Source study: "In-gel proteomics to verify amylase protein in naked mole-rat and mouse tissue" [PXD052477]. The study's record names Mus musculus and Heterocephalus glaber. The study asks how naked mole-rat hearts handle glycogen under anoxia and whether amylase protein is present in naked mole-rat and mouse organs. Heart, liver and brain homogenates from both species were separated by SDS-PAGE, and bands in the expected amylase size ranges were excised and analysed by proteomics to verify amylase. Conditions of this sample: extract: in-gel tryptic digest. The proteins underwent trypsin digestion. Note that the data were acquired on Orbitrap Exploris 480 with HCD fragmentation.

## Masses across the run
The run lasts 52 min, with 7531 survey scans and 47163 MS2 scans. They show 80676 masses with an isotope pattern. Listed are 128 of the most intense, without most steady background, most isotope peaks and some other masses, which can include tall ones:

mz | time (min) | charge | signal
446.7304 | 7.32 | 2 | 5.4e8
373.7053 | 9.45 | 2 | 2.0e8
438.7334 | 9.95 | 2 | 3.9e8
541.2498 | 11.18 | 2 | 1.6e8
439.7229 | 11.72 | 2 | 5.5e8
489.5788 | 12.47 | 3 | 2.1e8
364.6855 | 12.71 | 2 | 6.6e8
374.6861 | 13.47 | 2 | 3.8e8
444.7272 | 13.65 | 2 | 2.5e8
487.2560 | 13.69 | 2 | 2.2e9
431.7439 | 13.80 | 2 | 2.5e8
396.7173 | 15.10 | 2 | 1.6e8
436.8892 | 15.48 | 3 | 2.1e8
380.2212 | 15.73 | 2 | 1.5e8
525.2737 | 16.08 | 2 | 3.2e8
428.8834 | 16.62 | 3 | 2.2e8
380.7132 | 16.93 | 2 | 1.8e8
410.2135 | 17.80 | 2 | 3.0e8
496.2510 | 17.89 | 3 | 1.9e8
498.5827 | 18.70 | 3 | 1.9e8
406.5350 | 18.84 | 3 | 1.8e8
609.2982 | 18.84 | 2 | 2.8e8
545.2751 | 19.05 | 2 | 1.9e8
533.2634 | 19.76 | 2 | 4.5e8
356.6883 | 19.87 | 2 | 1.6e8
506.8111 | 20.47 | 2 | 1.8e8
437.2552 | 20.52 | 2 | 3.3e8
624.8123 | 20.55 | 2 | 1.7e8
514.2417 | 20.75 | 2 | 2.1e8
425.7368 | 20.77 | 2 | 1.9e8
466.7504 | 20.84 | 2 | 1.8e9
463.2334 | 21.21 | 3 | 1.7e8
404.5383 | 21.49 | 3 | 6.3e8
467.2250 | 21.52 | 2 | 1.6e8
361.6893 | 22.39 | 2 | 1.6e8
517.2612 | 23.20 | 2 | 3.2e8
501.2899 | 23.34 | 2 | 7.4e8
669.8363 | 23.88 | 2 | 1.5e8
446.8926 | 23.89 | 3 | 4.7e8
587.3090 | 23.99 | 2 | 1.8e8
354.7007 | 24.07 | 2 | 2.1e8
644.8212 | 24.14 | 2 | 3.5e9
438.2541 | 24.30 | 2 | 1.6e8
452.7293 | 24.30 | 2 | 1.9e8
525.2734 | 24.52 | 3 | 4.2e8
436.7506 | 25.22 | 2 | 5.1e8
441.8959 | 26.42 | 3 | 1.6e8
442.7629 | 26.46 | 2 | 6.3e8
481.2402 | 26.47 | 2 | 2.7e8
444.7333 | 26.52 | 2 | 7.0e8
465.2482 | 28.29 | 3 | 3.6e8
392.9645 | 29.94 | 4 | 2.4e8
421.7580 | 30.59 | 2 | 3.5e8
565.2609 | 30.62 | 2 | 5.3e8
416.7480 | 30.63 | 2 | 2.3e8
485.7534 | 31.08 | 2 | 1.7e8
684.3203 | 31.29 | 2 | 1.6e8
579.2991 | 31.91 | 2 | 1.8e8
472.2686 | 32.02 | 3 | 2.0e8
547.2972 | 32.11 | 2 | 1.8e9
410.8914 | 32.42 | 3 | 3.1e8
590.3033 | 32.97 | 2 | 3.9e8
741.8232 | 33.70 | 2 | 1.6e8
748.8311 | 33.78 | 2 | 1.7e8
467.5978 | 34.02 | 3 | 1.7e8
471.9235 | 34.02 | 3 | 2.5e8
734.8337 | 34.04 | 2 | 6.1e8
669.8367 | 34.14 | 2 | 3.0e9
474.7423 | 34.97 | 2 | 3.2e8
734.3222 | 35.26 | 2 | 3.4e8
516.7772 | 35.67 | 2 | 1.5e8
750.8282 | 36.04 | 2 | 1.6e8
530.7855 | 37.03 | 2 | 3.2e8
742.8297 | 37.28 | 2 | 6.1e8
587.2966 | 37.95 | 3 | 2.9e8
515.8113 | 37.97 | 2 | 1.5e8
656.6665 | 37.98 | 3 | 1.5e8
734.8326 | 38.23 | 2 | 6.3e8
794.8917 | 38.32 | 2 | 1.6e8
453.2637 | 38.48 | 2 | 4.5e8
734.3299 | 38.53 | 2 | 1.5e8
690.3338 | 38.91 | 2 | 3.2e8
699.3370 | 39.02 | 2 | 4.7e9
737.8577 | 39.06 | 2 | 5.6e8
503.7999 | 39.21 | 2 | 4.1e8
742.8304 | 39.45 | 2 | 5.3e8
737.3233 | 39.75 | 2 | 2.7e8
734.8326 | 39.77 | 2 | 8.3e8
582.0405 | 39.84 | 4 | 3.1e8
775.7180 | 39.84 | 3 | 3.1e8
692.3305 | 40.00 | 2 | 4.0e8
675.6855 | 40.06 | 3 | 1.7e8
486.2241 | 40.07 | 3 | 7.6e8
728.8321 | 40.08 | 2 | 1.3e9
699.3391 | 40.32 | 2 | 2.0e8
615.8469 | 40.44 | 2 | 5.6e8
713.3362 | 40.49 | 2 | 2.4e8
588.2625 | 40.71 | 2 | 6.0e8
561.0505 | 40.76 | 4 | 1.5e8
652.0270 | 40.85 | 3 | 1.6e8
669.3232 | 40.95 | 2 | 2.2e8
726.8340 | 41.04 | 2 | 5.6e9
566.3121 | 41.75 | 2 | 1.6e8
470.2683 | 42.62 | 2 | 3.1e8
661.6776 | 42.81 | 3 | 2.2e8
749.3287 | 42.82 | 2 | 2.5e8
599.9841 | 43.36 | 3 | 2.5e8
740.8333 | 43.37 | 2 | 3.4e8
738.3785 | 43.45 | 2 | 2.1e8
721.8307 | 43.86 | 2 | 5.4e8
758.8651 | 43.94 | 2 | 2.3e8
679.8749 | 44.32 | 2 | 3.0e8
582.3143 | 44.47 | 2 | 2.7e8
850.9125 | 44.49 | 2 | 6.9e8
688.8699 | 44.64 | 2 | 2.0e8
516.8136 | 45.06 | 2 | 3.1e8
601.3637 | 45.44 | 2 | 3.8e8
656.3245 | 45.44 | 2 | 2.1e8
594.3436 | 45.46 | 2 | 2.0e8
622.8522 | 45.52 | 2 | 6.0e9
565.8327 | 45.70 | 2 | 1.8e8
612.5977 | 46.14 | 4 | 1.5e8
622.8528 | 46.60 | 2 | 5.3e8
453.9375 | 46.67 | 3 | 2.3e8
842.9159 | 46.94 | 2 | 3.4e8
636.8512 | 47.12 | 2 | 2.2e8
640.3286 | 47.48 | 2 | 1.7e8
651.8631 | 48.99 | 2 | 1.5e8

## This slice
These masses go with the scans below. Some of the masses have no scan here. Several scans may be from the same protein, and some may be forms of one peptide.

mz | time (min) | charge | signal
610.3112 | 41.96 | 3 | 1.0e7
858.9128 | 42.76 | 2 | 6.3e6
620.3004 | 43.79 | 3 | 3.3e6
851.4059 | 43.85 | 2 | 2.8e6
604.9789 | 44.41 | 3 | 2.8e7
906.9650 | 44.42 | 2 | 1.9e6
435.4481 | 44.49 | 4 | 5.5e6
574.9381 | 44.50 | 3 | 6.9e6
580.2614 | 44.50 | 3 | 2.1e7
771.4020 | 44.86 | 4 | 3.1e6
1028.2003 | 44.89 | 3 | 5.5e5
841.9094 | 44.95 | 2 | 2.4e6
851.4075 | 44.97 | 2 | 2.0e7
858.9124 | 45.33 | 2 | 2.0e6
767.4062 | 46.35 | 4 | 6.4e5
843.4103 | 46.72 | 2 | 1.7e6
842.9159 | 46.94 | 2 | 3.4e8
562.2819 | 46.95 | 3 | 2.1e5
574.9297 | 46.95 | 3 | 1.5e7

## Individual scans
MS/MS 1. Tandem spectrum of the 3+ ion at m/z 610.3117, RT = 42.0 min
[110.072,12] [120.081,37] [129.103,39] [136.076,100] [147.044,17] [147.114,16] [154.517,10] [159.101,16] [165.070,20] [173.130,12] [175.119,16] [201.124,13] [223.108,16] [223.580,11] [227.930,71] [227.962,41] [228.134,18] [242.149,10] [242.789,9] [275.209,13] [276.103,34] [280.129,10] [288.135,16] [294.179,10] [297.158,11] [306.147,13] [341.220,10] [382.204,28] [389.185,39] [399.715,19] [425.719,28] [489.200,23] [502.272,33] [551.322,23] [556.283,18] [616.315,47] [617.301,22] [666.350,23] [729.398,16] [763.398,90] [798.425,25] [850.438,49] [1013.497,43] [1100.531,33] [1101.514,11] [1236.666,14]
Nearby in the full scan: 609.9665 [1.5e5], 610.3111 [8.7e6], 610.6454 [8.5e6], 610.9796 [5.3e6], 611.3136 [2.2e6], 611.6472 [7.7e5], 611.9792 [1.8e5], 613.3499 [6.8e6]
Marked peaks: y1 147.114; y2 275.209; y4 551.322; y5 666.350; y6 763.398; y6^2 382.204; y7 850.438; y7^2 425.719; y8 1013.497; y9 1100.531; b2 276.103; b3 389.185; b4 502.272; b5 616.315; b6 729.398; y1-H2O 129.103; b7-H2O 798.425; internal LS-CO 173.130; internal LS 201.124; internal IN 228.134; internal LIN 341.220; internal PDFE 489.200; imm F 120.081; imm Y 136.076
Likeliest peptide: M[Oxidation]QLINLSYSPDFEKK
Certainty: very high
Also possible: -

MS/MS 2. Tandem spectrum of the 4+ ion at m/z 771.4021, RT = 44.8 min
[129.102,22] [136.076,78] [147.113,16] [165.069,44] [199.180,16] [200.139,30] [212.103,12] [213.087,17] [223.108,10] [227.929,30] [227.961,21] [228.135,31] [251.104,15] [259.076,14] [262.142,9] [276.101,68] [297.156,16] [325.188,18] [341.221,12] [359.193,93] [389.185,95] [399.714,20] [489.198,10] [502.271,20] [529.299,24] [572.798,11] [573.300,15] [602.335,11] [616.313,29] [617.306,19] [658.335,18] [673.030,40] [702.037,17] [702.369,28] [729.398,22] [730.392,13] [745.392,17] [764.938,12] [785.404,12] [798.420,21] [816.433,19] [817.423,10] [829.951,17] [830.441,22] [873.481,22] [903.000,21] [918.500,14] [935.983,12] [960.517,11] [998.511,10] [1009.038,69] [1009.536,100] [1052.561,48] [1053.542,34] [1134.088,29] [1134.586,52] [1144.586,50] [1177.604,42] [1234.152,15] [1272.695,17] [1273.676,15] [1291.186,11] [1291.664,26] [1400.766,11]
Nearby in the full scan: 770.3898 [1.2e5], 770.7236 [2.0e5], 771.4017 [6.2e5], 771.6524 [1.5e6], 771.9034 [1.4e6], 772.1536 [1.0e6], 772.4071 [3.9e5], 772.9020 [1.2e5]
Relative to scan 1, this peptide measures about 1253.67 Da heavier. Recurring here: scan 1's b2, b3, b4, b5, b6 and y1. Moved by the same mass, divided by the ion's charge: that scan's y6^2 to 1009.038 (y17^2 here), y7^2 to 1052.561 (y18^2 here).
Marked peaks: y1 147.113; y2 262.142; y3 359.193; y5 529.299; y6 658.335; y8 918.500; y10 1144.586; y10^2 572.798; y11 1272.695; y12 1400.766; y13^2 764.938; y15^2 903.000; y15^3 602.335; y16^2 960.517; y17^2 1009.038; y17^3 673.030; y18^2 1052.561; y18^3 702.037; y19^2 1134.088; y20^2 1177.604; y20^3 785.404; y21^2 1234.152; b2 276.101; b3 389.185; b4 502.271; b5 616.313; b6 729.398; b7 816.433; y1-H2O 129.102; b2-CH4SO 212.103; b2-NH3 259.076; b3-CH4SO 325.188; b7-H2O 798.420; b17-H2O^2 1009.536; internal IN-CO 200.139; internal PD 213.087; internal SY-CO 223.108; internal IN 228.135; internal SY 251.104; internal LIN 341.221; internal PDFE 489.198; internal PDFEKK 745.392; imm Y 136.076; y10^2 isotope 573.300; y18^3 isotope 702.369; y19^2 isotope 1134.586
Likeliest peptide: M[Oxidation]QLINLSYSPDFEKKKPEFLEGLPDK
Certainty: very high
Also possible: -

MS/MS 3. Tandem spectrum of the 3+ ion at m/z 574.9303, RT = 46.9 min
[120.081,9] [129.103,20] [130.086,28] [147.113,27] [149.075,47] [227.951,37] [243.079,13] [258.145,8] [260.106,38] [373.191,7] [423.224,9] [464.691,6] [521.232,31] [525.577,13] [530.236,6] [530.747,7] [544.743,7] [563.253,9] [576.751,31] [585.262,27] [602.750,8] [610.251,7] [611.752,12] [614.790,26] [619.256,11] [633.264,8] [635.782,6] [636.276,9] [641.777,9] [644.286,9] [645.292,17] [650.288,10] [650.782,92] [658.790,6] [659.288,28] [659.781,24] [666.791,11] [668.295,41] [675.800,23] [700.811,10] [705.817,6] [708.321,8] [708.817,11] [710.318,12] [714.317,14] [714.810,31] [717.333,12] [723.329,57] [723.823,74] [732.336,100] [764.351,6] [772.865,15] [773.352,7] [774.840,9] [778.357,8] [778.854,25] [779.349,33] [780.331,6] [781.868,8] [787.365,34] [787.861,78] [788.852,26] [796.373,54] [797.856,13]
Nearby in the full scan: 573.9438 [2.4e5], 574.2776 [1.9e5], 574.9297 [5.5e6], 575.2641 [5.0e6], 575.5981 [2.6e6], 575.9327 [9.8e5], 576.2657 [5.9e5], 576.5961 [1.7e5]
Marked peaks: y1 147.113; y3 423.224; y10^2 619.256; y11^2 675.800; y12^2 732.336; y13^2 796.373; b2 260.106; b3 373.191; y1-H2O 129.103; y1-NH3 130.086; y2-H2O 258.145; y10-H2O^2 610.251; y11-H2O^2 666.791; y12-H2O^2 723.329; y12-NH3^2 723.823; y13-H2O^2 787.365; y13-NH3^2 787.861; b2-NH3 243.079; imm F 120.081
Likeliest peptide: MQLINLSYSPDFEK plus a calcium ion in place of two protons (+37.947 Da), site not determined
Certainty: low
Also possible: -

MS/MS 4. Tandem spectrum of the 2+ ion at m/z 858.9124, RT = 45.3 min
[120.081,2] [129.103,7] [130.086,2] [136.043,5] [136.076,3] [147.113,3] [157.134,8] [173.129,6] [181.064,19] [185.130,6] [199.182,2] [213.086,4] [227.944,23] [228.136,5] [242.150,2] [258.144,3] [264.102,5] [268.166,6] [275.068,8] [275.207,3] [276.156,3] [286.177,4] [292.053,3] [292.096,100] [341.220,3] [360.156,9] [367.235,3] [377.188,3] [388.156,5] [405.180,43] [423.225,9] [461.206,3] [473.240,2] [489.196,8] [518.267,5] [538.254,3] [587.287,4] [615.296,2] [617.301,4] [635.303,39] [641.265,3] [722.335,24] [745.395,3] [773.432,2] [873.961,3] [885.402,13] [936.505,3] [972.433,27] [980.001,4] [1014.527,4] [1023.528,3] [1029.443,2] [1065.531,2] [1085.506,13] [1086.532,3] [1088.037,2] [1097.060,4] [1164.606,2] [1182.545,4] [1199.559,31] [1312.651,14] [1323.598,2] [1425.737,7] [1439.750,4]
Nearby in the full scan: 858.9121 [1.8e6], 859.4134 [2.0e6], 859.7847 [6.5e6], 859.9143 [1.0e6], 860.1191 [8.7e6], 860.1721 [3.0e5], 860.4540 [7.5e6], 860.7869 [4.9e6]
Marked peaks: y1 147.113; y2 276.156; y3 423.225; y4 538.254; y5 635.303; y6 722.335; y7 885.402; y8 972.433; y9 1085.506; y10 1199.559; y11 1312.651; y12 1425.737; b2 292.096; b3 405.180; b4 518.267; b6 745.395; y1-H2O 129.103; y1-NH3 130.086; y2-H2O 258.144; y5-H2O 617.301; y10-NH3 1182.545; b2-NH3 275.068; b3-NH3 388.156; a1 136.043; a2 264.102; a3 377.188; internal PD 213.086; internal IN 228.136; internal QL 242.150; internal LIN 341.220; internal PDF 360.156; internal PDFE 489.196; imm F 120.081; imm Y 136.076
Likeliest peptide: M[Dioxidation]QLINLSYSPDFEK
Certainty: high
Also possible: -

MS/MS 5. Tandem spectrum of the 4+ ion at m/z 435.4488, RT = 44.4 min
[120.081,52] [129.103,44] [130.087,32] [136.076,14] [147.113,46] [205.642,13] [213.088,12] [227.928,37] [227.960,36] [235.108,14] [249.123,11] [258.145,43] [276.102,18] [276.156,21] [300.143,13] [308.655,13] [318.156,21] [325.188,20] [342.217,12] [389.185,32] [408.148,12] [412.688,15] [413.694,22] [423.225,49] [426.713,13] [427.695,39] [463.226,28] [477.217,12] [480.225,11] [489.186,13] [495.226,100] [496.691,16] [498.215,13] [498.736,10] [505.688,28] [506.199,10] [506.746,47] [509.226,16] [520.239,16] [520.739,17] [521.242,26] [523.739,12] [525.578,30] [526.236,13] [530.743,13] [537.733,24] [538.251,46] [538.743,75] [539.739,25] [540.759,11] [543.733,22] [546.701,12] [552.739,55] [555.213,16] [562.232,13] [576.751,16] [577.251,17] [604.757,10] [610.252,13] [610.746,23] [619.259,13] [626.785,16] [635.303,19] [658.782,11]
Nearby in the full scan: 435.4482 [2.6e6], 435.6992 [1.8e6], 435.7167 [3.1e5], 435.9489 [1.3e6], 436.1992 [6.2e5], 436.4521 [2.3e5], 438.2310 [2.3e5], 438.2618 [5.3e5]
Marked peaks: no ion series assigned
Likeliest peptide: no reliable match

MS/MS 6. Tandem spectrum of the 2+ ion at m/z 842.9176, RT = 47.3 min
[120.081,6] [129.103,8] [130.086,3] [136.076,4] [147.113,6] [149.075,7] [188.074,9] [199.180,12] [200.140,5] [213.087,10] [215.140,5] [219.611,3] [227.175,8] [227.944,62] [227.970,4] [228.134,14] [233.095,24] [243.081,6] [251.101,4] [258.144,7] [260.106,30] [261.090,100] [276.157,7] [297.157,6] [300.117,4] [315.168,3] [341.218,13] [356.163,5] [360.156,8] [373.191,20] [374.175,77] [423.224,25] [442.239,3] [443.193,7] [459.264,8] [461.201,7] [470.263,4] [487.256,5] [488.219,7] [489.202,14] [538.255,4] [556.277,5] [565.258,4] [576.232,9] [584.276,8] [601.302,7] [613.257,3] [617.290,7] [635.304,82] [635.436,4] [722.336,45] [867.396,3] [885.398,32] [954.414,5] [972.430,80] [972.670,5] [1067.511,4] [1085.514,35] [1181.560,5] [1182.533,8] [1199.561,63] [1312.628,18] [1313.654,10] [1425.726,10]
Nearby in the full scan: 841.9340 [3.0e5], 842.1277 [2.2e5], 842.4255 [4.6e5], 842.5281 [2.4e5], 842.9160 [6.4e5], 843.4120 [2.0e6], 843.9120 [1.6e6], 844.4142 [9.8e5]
Compared with scan 4, this peptide measures about 31.99 Da lighter. Recurring here: that scan's y4, y5, y6, y7, y8, y9, y10 and y12. Shifted by that mass: that scan's b2 to 260.106, b3 to 373.191.
Marked peaks: y1 147.113; y2 276.157; y3 423.224; y4 538.255; y5 635.304; y6 722.336; y7 885.398; y8 972.430; y9 1085.514; y10 1199.561; y12 1425.726; b2 260.106; b3 373.191; y1-H2O 129.103; y1-NH3 130.086; y2-H2O 258.144; y5-H2O 617.290; y7-H2O 867.396; y8-H2O 954.414; y9-H2O 1067.511; y10-NH3 1182.533; b2-NH3 243.081; b3-NH3 356.163; internal LI-CO 199.180; internal IN-CO 200.140; internal PD 213.087; internal LI 227.175; internal IN 228.134; internal SY 251.101; internal NLS-H2O 297.157; internal SPD 300.117; internal NLS 315.168; internal LIN 341.218; internal PDF 360.156; internal PDFE 489.202; imm F 120.081; imm Y 136.076
Likeliest peptide: MQLINLSYSPDFEK
Certainty: very high
Also possible: -

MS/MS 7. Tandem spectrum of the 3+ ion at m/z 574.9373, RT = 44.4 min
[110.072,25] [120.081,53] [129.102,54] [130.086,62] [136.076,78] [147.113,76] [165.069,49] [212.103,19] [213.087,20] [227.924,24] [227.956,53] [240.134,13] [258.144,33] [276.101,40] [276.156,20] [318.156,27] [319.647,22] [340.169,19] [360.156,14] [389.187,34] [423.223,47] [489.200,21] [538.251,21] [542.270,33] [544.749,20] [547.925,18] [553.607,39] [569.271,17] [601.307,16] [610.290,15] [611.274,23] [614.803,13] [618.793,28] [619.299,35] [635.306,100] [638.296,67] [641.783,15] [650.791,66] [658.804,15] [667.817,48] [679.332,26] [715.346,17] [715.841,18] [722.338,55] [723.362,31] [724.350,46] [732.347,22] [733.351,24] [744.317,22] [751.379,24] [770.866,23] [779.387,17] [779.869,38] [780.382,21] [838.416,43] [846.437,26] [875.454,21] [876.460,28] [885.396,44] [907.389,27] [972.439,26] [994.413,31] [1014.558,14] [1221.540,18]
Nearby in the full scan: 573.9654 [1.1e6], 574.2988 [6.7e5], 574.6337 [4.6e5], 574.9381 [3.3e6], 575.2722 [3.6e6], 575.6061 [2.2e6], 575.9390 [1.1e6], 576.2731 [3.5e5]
Marked peaks: no ion series assigned
Likeliest peptide: unknown

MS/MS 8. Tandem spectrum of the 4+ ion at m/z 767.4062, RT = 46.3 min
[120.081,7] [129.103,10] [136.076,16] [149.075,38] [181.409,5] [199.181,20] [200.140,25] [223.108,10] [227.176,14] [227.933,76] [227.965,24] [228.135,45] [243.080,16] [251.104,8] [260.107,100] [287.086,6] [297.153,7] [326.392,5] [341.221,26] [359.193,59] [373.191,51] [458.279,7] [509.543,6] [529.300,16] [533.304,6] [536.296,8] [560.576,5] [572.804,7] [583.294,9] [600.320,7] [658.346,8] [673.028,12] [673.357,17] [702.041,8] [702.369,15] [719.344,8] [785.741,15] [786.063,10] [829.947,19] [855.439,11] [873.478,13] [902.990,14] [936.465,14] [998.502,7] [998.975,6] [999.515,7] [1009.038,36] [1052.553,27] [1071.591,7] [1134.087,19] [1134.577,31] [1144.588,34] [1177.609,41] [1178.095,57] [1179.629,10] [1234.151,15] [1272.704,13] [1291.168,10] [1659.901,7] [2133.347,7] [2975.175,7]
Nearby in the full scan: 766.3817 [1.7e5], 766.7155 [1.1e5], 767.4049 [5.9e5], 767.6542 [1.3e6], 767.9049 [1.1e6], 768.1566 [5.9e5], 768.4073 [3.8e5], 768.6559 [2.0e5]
Compared with scan 2, this peptide measures about 15.98 Da lighter. The peaks in common include that scan's y15^2, y17^2, y17^3, y18^2, y18^3, y19^2, y20^2 and y21^2. Shifted by that mass: scan 2's b5 to 600.320.
Marked peaks: y3 359.193; y5 529.300; y6 658.346; y10 1144.588; y10^2 572.804; y11 1272.704; y15^2 902.990; y17^2 1009.038; y17^3 673.028; y18^2 1052.553; y18^3 702.041; y19^2 1134.087; y20^2 1177.609; y21^2 1234.151; y22^2 1291.168; b2 260.107; b3 373.191; b5 600.320; y1-H2O 129.103; b2-NH3 243.080; b5-NH3 583.294; internal LI-CO 199.181; internal IN-CO 200.140; internal SY-CO 223.108; internal LI 227.176; internal IN 228.135; internal SY 251.104; internal LIN 341.221; imm F 120.081; imm Y 136.076; y17^3 isotope 673.357; y18^3 isotope 702.369
Likeliest peptide: MQLINLSYSPDFEKKKPEFLEGLPDK
Certainty: very high
Also possible: -

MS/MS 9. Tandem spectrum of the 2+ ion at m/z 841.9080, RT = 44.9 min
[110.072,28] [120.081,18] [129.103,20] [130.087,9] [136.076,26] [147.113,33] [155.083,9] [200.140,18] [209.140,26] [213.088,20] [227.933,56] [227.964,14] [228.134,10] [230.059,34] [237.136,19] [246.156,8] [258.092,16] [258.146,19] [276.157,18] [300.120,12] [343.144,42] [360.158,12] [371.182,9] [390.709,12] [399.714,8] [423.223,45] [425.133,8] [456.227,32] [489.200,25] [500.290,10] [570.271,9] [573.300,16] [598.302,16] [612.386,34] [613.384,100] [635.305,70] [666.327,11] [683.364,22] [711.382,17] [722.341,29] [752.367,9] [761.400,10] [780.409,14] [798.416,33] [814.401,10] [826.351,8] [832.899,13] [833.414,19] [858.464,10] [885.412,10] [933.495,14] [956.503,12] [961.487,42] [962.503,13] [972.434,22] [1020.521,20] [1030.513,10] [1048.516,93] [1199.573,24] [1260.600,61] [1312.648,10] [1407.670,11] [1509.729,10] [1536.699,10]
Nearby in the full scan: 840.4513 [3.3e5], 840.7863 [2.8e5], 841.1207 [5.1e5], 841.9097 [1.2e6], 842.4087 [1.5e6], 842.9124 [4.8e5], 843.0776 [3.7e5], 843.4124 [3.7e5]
Marked peaks: no ion series assigned
Likeliest peptide: unknown

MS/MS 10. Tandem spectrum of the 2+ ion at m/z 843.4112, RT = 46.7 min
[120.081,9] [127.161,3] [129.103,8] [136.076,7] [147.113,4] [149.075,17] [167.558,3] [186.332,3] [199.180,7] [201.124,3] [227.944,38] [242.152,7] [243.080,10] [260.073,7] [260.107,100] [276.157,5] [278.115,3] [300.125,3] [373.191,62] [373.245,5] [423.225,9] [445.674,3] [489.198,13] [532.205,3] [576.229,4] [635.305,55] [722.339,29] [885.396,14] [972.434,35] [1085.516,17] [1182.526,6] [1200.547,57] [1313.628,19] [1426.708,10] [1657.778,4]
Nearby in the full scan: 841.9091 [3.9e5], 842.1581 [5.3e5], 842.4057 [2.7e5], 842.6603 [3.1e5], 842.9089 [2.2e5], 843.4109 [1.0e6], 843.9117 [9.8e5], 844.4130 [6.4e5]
Relative to scan 6, this peptide measures about 0.99 Da heavier. Shared peaks include that scan's y1, y2, y3, y5, y6, y7, y8 and y9. Shifted by that mass: that scan's y10 to 1200.547, y12 to 1426.708.
Marked peaks: y1 147.113; y2 276.157; y3 423.225; y5 635.305; y6 722.339; y7 885.396; y8 972.434; y9 1085.516; y10 1200.547; y11 1313.628; y12 1426.708; b2 260.107; b3 373.191; y1-H2O 129.103; y10-H2O 1182.526; b2-NH3 243.080; internal LS 201.124; internal QL 242.152; internal PDFE 489.198; imm F 120.081; imm Y 136.076
Likeliest peptide: MQLIN[Deamidated]LSYSPDFEK
Certainty: very high
Also possible: -

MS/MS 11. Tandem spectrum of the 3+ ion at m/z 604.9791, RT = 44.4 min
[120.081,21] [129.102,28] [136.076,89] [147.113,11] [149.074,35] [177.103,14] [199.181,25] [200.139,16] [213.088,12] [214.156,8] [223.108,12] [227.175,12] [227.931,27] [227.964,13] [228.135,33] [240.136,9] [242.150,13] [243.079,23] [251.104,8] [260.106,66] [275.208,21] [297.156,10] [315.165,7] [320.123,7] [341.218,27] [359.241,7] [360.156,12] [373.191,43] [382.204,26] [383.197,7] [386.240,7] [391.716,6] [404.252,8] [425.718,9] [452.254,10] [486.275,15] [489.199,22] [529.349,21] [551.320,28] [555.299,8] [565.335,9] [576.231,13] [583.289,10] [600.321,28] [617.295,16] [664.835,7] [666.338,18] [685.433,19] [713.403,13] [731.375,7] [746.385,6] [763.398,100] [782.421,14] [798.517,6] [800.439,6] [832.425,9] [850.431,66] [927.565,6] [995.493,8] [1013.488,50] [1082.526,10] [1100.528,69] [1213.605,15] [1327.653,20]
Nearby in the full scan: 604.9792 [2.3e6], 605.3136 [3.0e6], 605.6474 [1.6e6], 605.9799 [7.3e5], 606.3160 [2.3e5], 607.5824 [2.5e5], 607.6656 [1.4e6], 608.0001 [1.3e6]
Compared with scan 1, the neutral mass is about 16.00 Da lighter. The peaks in common include scan 1's y2, y4, y6, y6^2, y7, y7^2, y8 and y9. Moved by the same mass: that scan's b2 to 260.106, b3 to 373.191, b4 to 486.275, b5 to 600.321, b6 to 713.403.
Marked peaks: y1 147.113; y2 275.208; y3 404.252; y4 551.320; y6 763.398; y6^2 382.204; y7 850.431; y7^2 425.718; y8 1013.488; y9 1100.528; y10 1213.605; y11 1327.653; b2 260.106; b3 373.191; b4 486.275; b5 600.321; b6 713.403; b7 800.439; y1-H2O 129.102; y3-H2O 386.240; y7-H2O 832.425; y8-H2O 995.493; y9-H2O 1082.526; b2-NH3 243.079; b5-NH3 583.289; b7-H2O 782.421; internal LI-CO 199.181; internal IN-CO 200.139; internal PD 213.088; internal QL-CO 214.156; internal SY-CO 223.108; internal LI 227.175; internal IN 228.135; internal QL 242.150; internal SY 251.104; internal NLS-H2O 297.156; internal NLS 315.165; internal LIN 341.218; internal PDF 360.156; internal PDFE 489.199; internal PDFEK 617.295; imm F 120.081; imm Y 136.076
Likeliest peptide: MQLINLSYSPDFEKK
Certainty: very high
Also possible: -

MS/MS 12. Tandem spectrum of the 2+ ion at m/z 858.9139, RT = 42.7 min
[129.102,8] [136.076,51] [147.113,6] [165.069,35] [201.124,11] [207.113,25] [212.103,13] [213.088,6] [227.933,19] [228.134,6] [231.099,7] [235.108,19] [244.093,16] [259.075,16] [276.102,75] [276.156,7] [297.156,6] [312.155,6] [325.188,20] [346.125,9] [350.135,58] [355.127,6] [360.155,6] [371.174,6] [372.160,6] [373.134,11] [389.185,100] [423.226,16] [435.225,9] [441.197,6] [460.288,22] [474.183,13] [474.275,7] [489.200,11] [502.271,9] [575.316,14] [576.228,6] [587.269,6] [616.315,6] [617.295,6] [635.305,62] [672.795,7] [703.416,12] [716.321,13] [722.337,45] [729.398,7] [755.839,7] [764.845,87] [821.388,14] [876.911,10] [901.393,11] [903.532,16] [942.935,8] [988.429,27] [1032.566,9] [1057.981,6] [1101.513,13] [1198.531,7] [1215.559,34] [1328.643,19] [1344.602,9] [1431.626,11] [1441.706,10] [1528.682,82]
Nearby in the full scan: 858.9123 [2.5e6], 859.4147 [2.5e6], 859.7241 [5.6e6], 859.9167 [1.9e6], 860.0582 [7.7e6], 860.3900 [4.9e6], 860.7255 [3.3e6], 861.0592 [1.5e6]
Marked peaks: no ion series assigned
Likeliest peptide: unknown

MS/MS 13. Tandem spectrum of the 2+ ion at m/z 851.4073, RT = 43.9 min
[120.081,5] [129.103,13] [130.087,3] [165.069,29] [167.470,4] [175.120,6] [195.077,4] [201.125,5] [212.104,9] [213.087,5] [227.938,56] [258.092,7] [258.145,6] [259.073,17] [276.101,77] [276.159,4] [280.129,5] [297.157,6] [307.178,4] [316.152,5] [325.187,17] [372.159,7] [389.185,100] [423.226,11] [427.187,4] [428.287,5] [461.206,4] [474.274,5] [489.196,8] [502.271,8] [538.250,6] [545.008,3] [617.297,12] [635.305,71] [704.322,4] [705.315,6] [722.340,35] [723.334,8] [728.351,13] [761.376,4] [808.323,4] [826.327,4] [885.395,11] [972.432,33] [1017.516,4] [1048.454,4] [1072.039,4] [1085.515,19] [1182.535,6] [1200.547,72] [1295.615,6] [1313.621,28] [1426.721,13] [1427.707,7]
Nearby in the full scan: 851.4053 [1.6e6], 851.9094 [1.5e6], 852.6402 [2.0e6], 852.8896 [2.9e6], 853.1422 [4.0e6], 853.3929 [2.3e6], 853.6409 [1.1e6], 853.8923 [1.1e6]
Against scan 10, this peptide measures about 15.99 Da heavier. The peaks in common include that scan's y5, y6, y7, y8, y9, y10, y11 and y12. Moved by the same mass: that scan's b2 to 276.101, b3 to 389.185.
Marked peaks: y2 276.159; y3 423.226; y4 538.250; y5 635.305; y6 722.340; y7 885.395; y8 972.432; y9 1085.515; y10 1200.547; y11 1313.621; y12 1426.721; b2 276.101; b3 389.185; b4 502.271; b5 617.297; y1-H2O 129.103; y1-NH3 130.087; y2-H2O 258.145; y6-H2O 704.322; y6-NH3 705.315; y10-H2O 1182.535; y11-H2O 1295.615; b2-CH4SO 212.104; b2-H2O 258.092; b2-NH3 259.073; b3-CH4SO 325.187; b3-NH3 372.159; a4 474.274; internal LS 201.125; internal PD 213.087; internal N[Deamidated]LS 316.152; internal PDFE 489.196; imm F 120.081
Likeliest peptide: M[Oxidation]QLIN[Deamidated]LSYSPDFEK
Certainty: very high
Also possible: -

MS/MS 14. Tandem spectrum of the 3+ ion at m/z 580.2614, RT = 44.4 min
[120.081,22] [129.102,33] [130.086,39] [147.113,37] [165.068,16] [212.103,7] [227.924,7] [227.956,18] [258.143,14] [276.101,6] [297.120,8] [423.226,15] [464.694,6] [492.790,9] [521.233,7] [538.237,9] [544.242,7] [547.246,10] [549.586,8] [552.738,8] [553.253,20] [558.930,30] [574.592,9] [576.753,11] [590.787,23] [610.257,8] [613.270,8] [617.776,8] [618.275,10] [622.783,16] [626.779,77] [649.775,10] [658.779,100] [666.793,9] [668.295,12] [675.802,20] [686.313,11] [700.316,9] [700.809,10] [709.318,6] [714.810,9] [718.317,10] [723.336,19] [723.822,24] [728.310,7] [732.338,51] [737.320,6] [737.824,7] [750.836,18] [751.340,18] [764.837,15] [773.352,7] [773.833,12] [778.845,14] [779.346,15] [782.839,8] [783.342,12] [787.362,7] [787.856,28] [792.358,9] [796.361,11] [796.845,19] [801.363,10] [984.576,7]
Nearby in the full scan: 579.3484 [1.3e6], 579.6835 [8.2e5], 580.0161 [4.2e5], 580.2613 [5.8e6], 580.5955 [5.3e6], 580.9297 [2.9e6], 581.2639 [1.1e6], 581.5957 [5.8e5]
Marked peaks: no ion series assigned
Likeliest peptide: not identified

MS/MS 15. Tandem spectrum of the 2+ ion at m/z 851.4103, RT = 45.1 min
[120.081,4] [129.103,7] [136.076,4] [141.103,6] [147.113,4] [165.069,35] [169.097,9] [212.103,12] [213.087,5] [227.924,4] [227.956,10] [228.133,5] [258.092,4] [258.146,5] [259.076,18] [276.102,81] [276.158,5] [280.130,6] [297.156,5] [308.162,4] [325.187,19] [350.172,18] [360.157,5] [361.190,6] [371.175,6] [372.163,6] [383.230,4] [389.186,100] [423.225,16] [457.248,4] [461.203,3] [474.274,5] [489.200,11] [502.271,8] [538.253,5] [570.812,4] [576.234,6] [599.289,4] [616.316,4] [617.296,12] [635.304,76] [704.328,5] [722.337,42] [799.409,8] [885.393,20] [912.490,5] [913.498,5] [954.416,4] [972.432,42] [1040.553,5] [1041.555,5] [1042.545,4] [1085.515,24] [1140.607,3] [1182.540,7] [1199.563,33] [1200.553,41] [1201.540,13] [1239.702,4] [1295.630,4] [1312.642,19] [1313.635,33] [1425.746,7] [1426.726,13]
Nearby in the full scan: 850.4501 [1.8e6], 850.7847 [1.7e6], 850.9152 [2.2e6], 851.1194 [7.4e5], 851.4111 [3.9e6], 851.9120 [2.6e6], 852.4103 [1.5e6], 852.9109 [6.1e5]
The same precursor as scan 13. Shared peaks include that scan's y5, y6, y7, y8, y9, y10, y11 and y12.
Marked peaks: y1 147.113; y2 276.158; y3 423.225; y4 538.253; y5 635.304; y6 722.337; y7 885.393; y8 972.432; y9 1085.515; y10 1200.553; y11 1313.635; y12 1426.726; b2 276.102; b3 389.186; b4 502.271; b5 617.296; y1-H2O 129.103; y2-H2O 258.146; y6-H2O 704.328; y8-H2O 954.416; y10-H2O 1182.540; y11-H2O 1295.630; b2-CH4SO 212.103; b2-H2O 258.092; b2-NH3 259.076; b3-CH4SO 325.187; b3-H2O 371.175; b3-NH3 372.163; b5-H2O 599.289; b7-H2O 799.409; a3 361.190; a4 474.274; internal PD 213.087; internal PDF 360.157; internal PDFE 489.200; imm F 120.081; imm Y 136.076
Likeliest peptide: M[Oxidation]QLIN[Deamidated]LSYSPDFEK
Certainty: high
Also possible: M[Oxidation]QLINLSYSPDFEK isolated at M+1 - very low
Deamidation and a 13C precursor both add about 1 Da.

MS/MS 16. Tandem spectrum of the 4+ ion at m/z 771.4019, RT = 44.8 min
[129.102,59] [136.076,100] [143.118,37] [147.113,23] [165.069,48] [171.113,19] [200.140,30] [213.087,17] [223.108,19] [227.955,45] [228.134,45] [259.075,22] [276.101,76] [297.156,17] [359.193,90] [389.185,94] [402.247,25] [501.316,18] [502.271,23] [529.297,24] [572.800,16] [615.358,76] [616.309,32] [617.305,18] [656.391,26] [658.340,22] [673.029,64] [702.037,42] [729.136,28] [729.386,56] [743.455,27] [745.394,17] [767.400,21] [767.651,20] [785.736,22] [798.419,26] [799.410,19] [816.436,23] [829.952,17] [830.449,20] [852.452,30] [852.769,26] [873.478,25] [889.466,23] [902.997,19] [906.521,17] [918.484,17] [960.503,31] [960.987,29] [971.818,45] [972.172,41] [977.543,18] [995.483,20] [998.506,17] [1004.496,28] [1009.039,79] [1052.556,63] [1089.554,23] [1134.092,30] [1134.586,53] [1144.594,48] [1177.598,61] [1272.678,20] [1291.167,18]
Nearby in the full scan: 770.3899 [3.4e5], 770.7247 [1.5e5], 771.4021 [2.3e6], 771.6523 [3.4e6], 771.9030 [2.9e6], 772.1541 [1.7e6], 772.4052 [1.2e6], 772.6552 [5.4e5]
Same precursor as scan 2 and at about the same time. Recurring here: that scan's y15^2, y16^2, y17^2, y17^3, y18^2, y18^3, y19^2 and y20^2.
Marked peaks: y1 147.113; y3 359.193; y5 529.297; y6 658.340; y8 918.484; y10 1144.594; y10^2 572.800; y11 1272.678; y15^2 902.997; y16^2 960.503; y17^2 1009.039; y17^3 673.029; y18^2 1052.556; y18^3 702.037; y19^2 1134.092; y20^2 1177.598; y22^2 1291.167; b2 276.101; b3 389.185; b4 502.271; b5 616.309; b6 729.386; b7 816.436; y1-H2O 129.102; b2-NH3 259.075; b7-H2O 798.419; b7-NH3 799.410; b16-H2O^2 960.987; internal GL-CO 143.118; internal GL 171.113; internal IN-CO 200.140; internal PD 213.087; internal IN 228.134; internal PDFEKK 745.394; imm Y 136.076; y19^2 isotope 1134.586
Likeliest peptide: M[Oxidation]QLINLSYSPDFEKKKPEFLEGLPDK
Certainty: very high
Also possible: -

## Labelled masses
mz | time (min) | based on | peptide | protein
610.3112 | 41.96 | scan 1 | M[Oxidation]QLINLSYSPDFEKK | Glutathione S-transferase (G5BQX2)
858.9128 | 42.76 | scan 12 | unknown | -
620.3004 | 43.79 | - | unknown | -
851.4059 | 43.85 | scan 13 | M[Oxidation]QLIN[Deamidated]LSYSPDFEK | Glutathione S-transferase (G5BQX2)
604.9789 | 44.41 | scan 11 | MQLINLSYSPDFEKK | Glutathione S-transferase (G5BQX2)
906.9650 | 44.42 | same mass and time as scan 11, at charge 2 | MQLINLSYSPDFEKK | Glutathione S-transferase (G5BQX2)
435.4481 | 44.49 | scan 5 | unknown | -
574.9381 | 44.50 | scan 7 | unknown | -
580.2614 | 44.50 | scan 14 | unknown | -
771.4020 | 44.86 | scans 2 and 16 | M[Oxidation]QLINLSYSPDFEKKKPEFLEGLPDK | Glutathione S-transferase (G5BQX2)
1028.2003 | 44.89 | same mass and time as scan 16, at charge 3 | M[Oxidation]QLINLSYSPDFEKKKPEFLEGLPDK | Glutathione S-transferase (G5BQX2)
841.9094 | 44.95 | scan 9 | unknown | -
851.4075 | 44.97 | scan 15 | M[Oxidation]QLIN[Deamidated]LSYSPDFEK | Glutathione S-transferase (G5BQX2)
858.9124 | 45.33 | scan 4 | M[Dioxidation]QLINLSYSPDFEK | Glutathione S-transferase (G5BQX2)
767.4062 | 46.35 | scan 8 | MQLINLSYSPDFEKKKPEFLEGLPDK | Glutathione S-transferase (G5BQX2)
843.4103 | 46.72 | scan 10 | MQLIN[Deamidated]LSYSPDFEK | Glutathione S-transferase (G5BQX2)
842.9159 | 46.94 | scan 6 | MQLINLSYSPDFEK | Glutathione S-transferase (G5BQX2)
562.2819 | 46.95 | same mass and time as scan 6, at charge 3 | MQLINLSYSPDFEK | Glutathione S-transferase (G5BQX2)
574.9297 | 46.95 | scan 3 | MQLINLSYSPDFEK, carrying a calcium ion in place of two protons (+37.947 Da) at an undetermined site (only a guess) | Glutathione S-transferase (G5BQX2), if the peptide is right

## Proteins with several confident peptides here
- Scans 1, 2, 4, 6, 8, 10, 11, 13, 15 and 16: 3 peptides of Glutathione S-transferase (LOC101705794, G5BQX2, Heterocephalus glaber). These scans cover residues 109-134 of its 218 residues. Scan 3 may belong here too.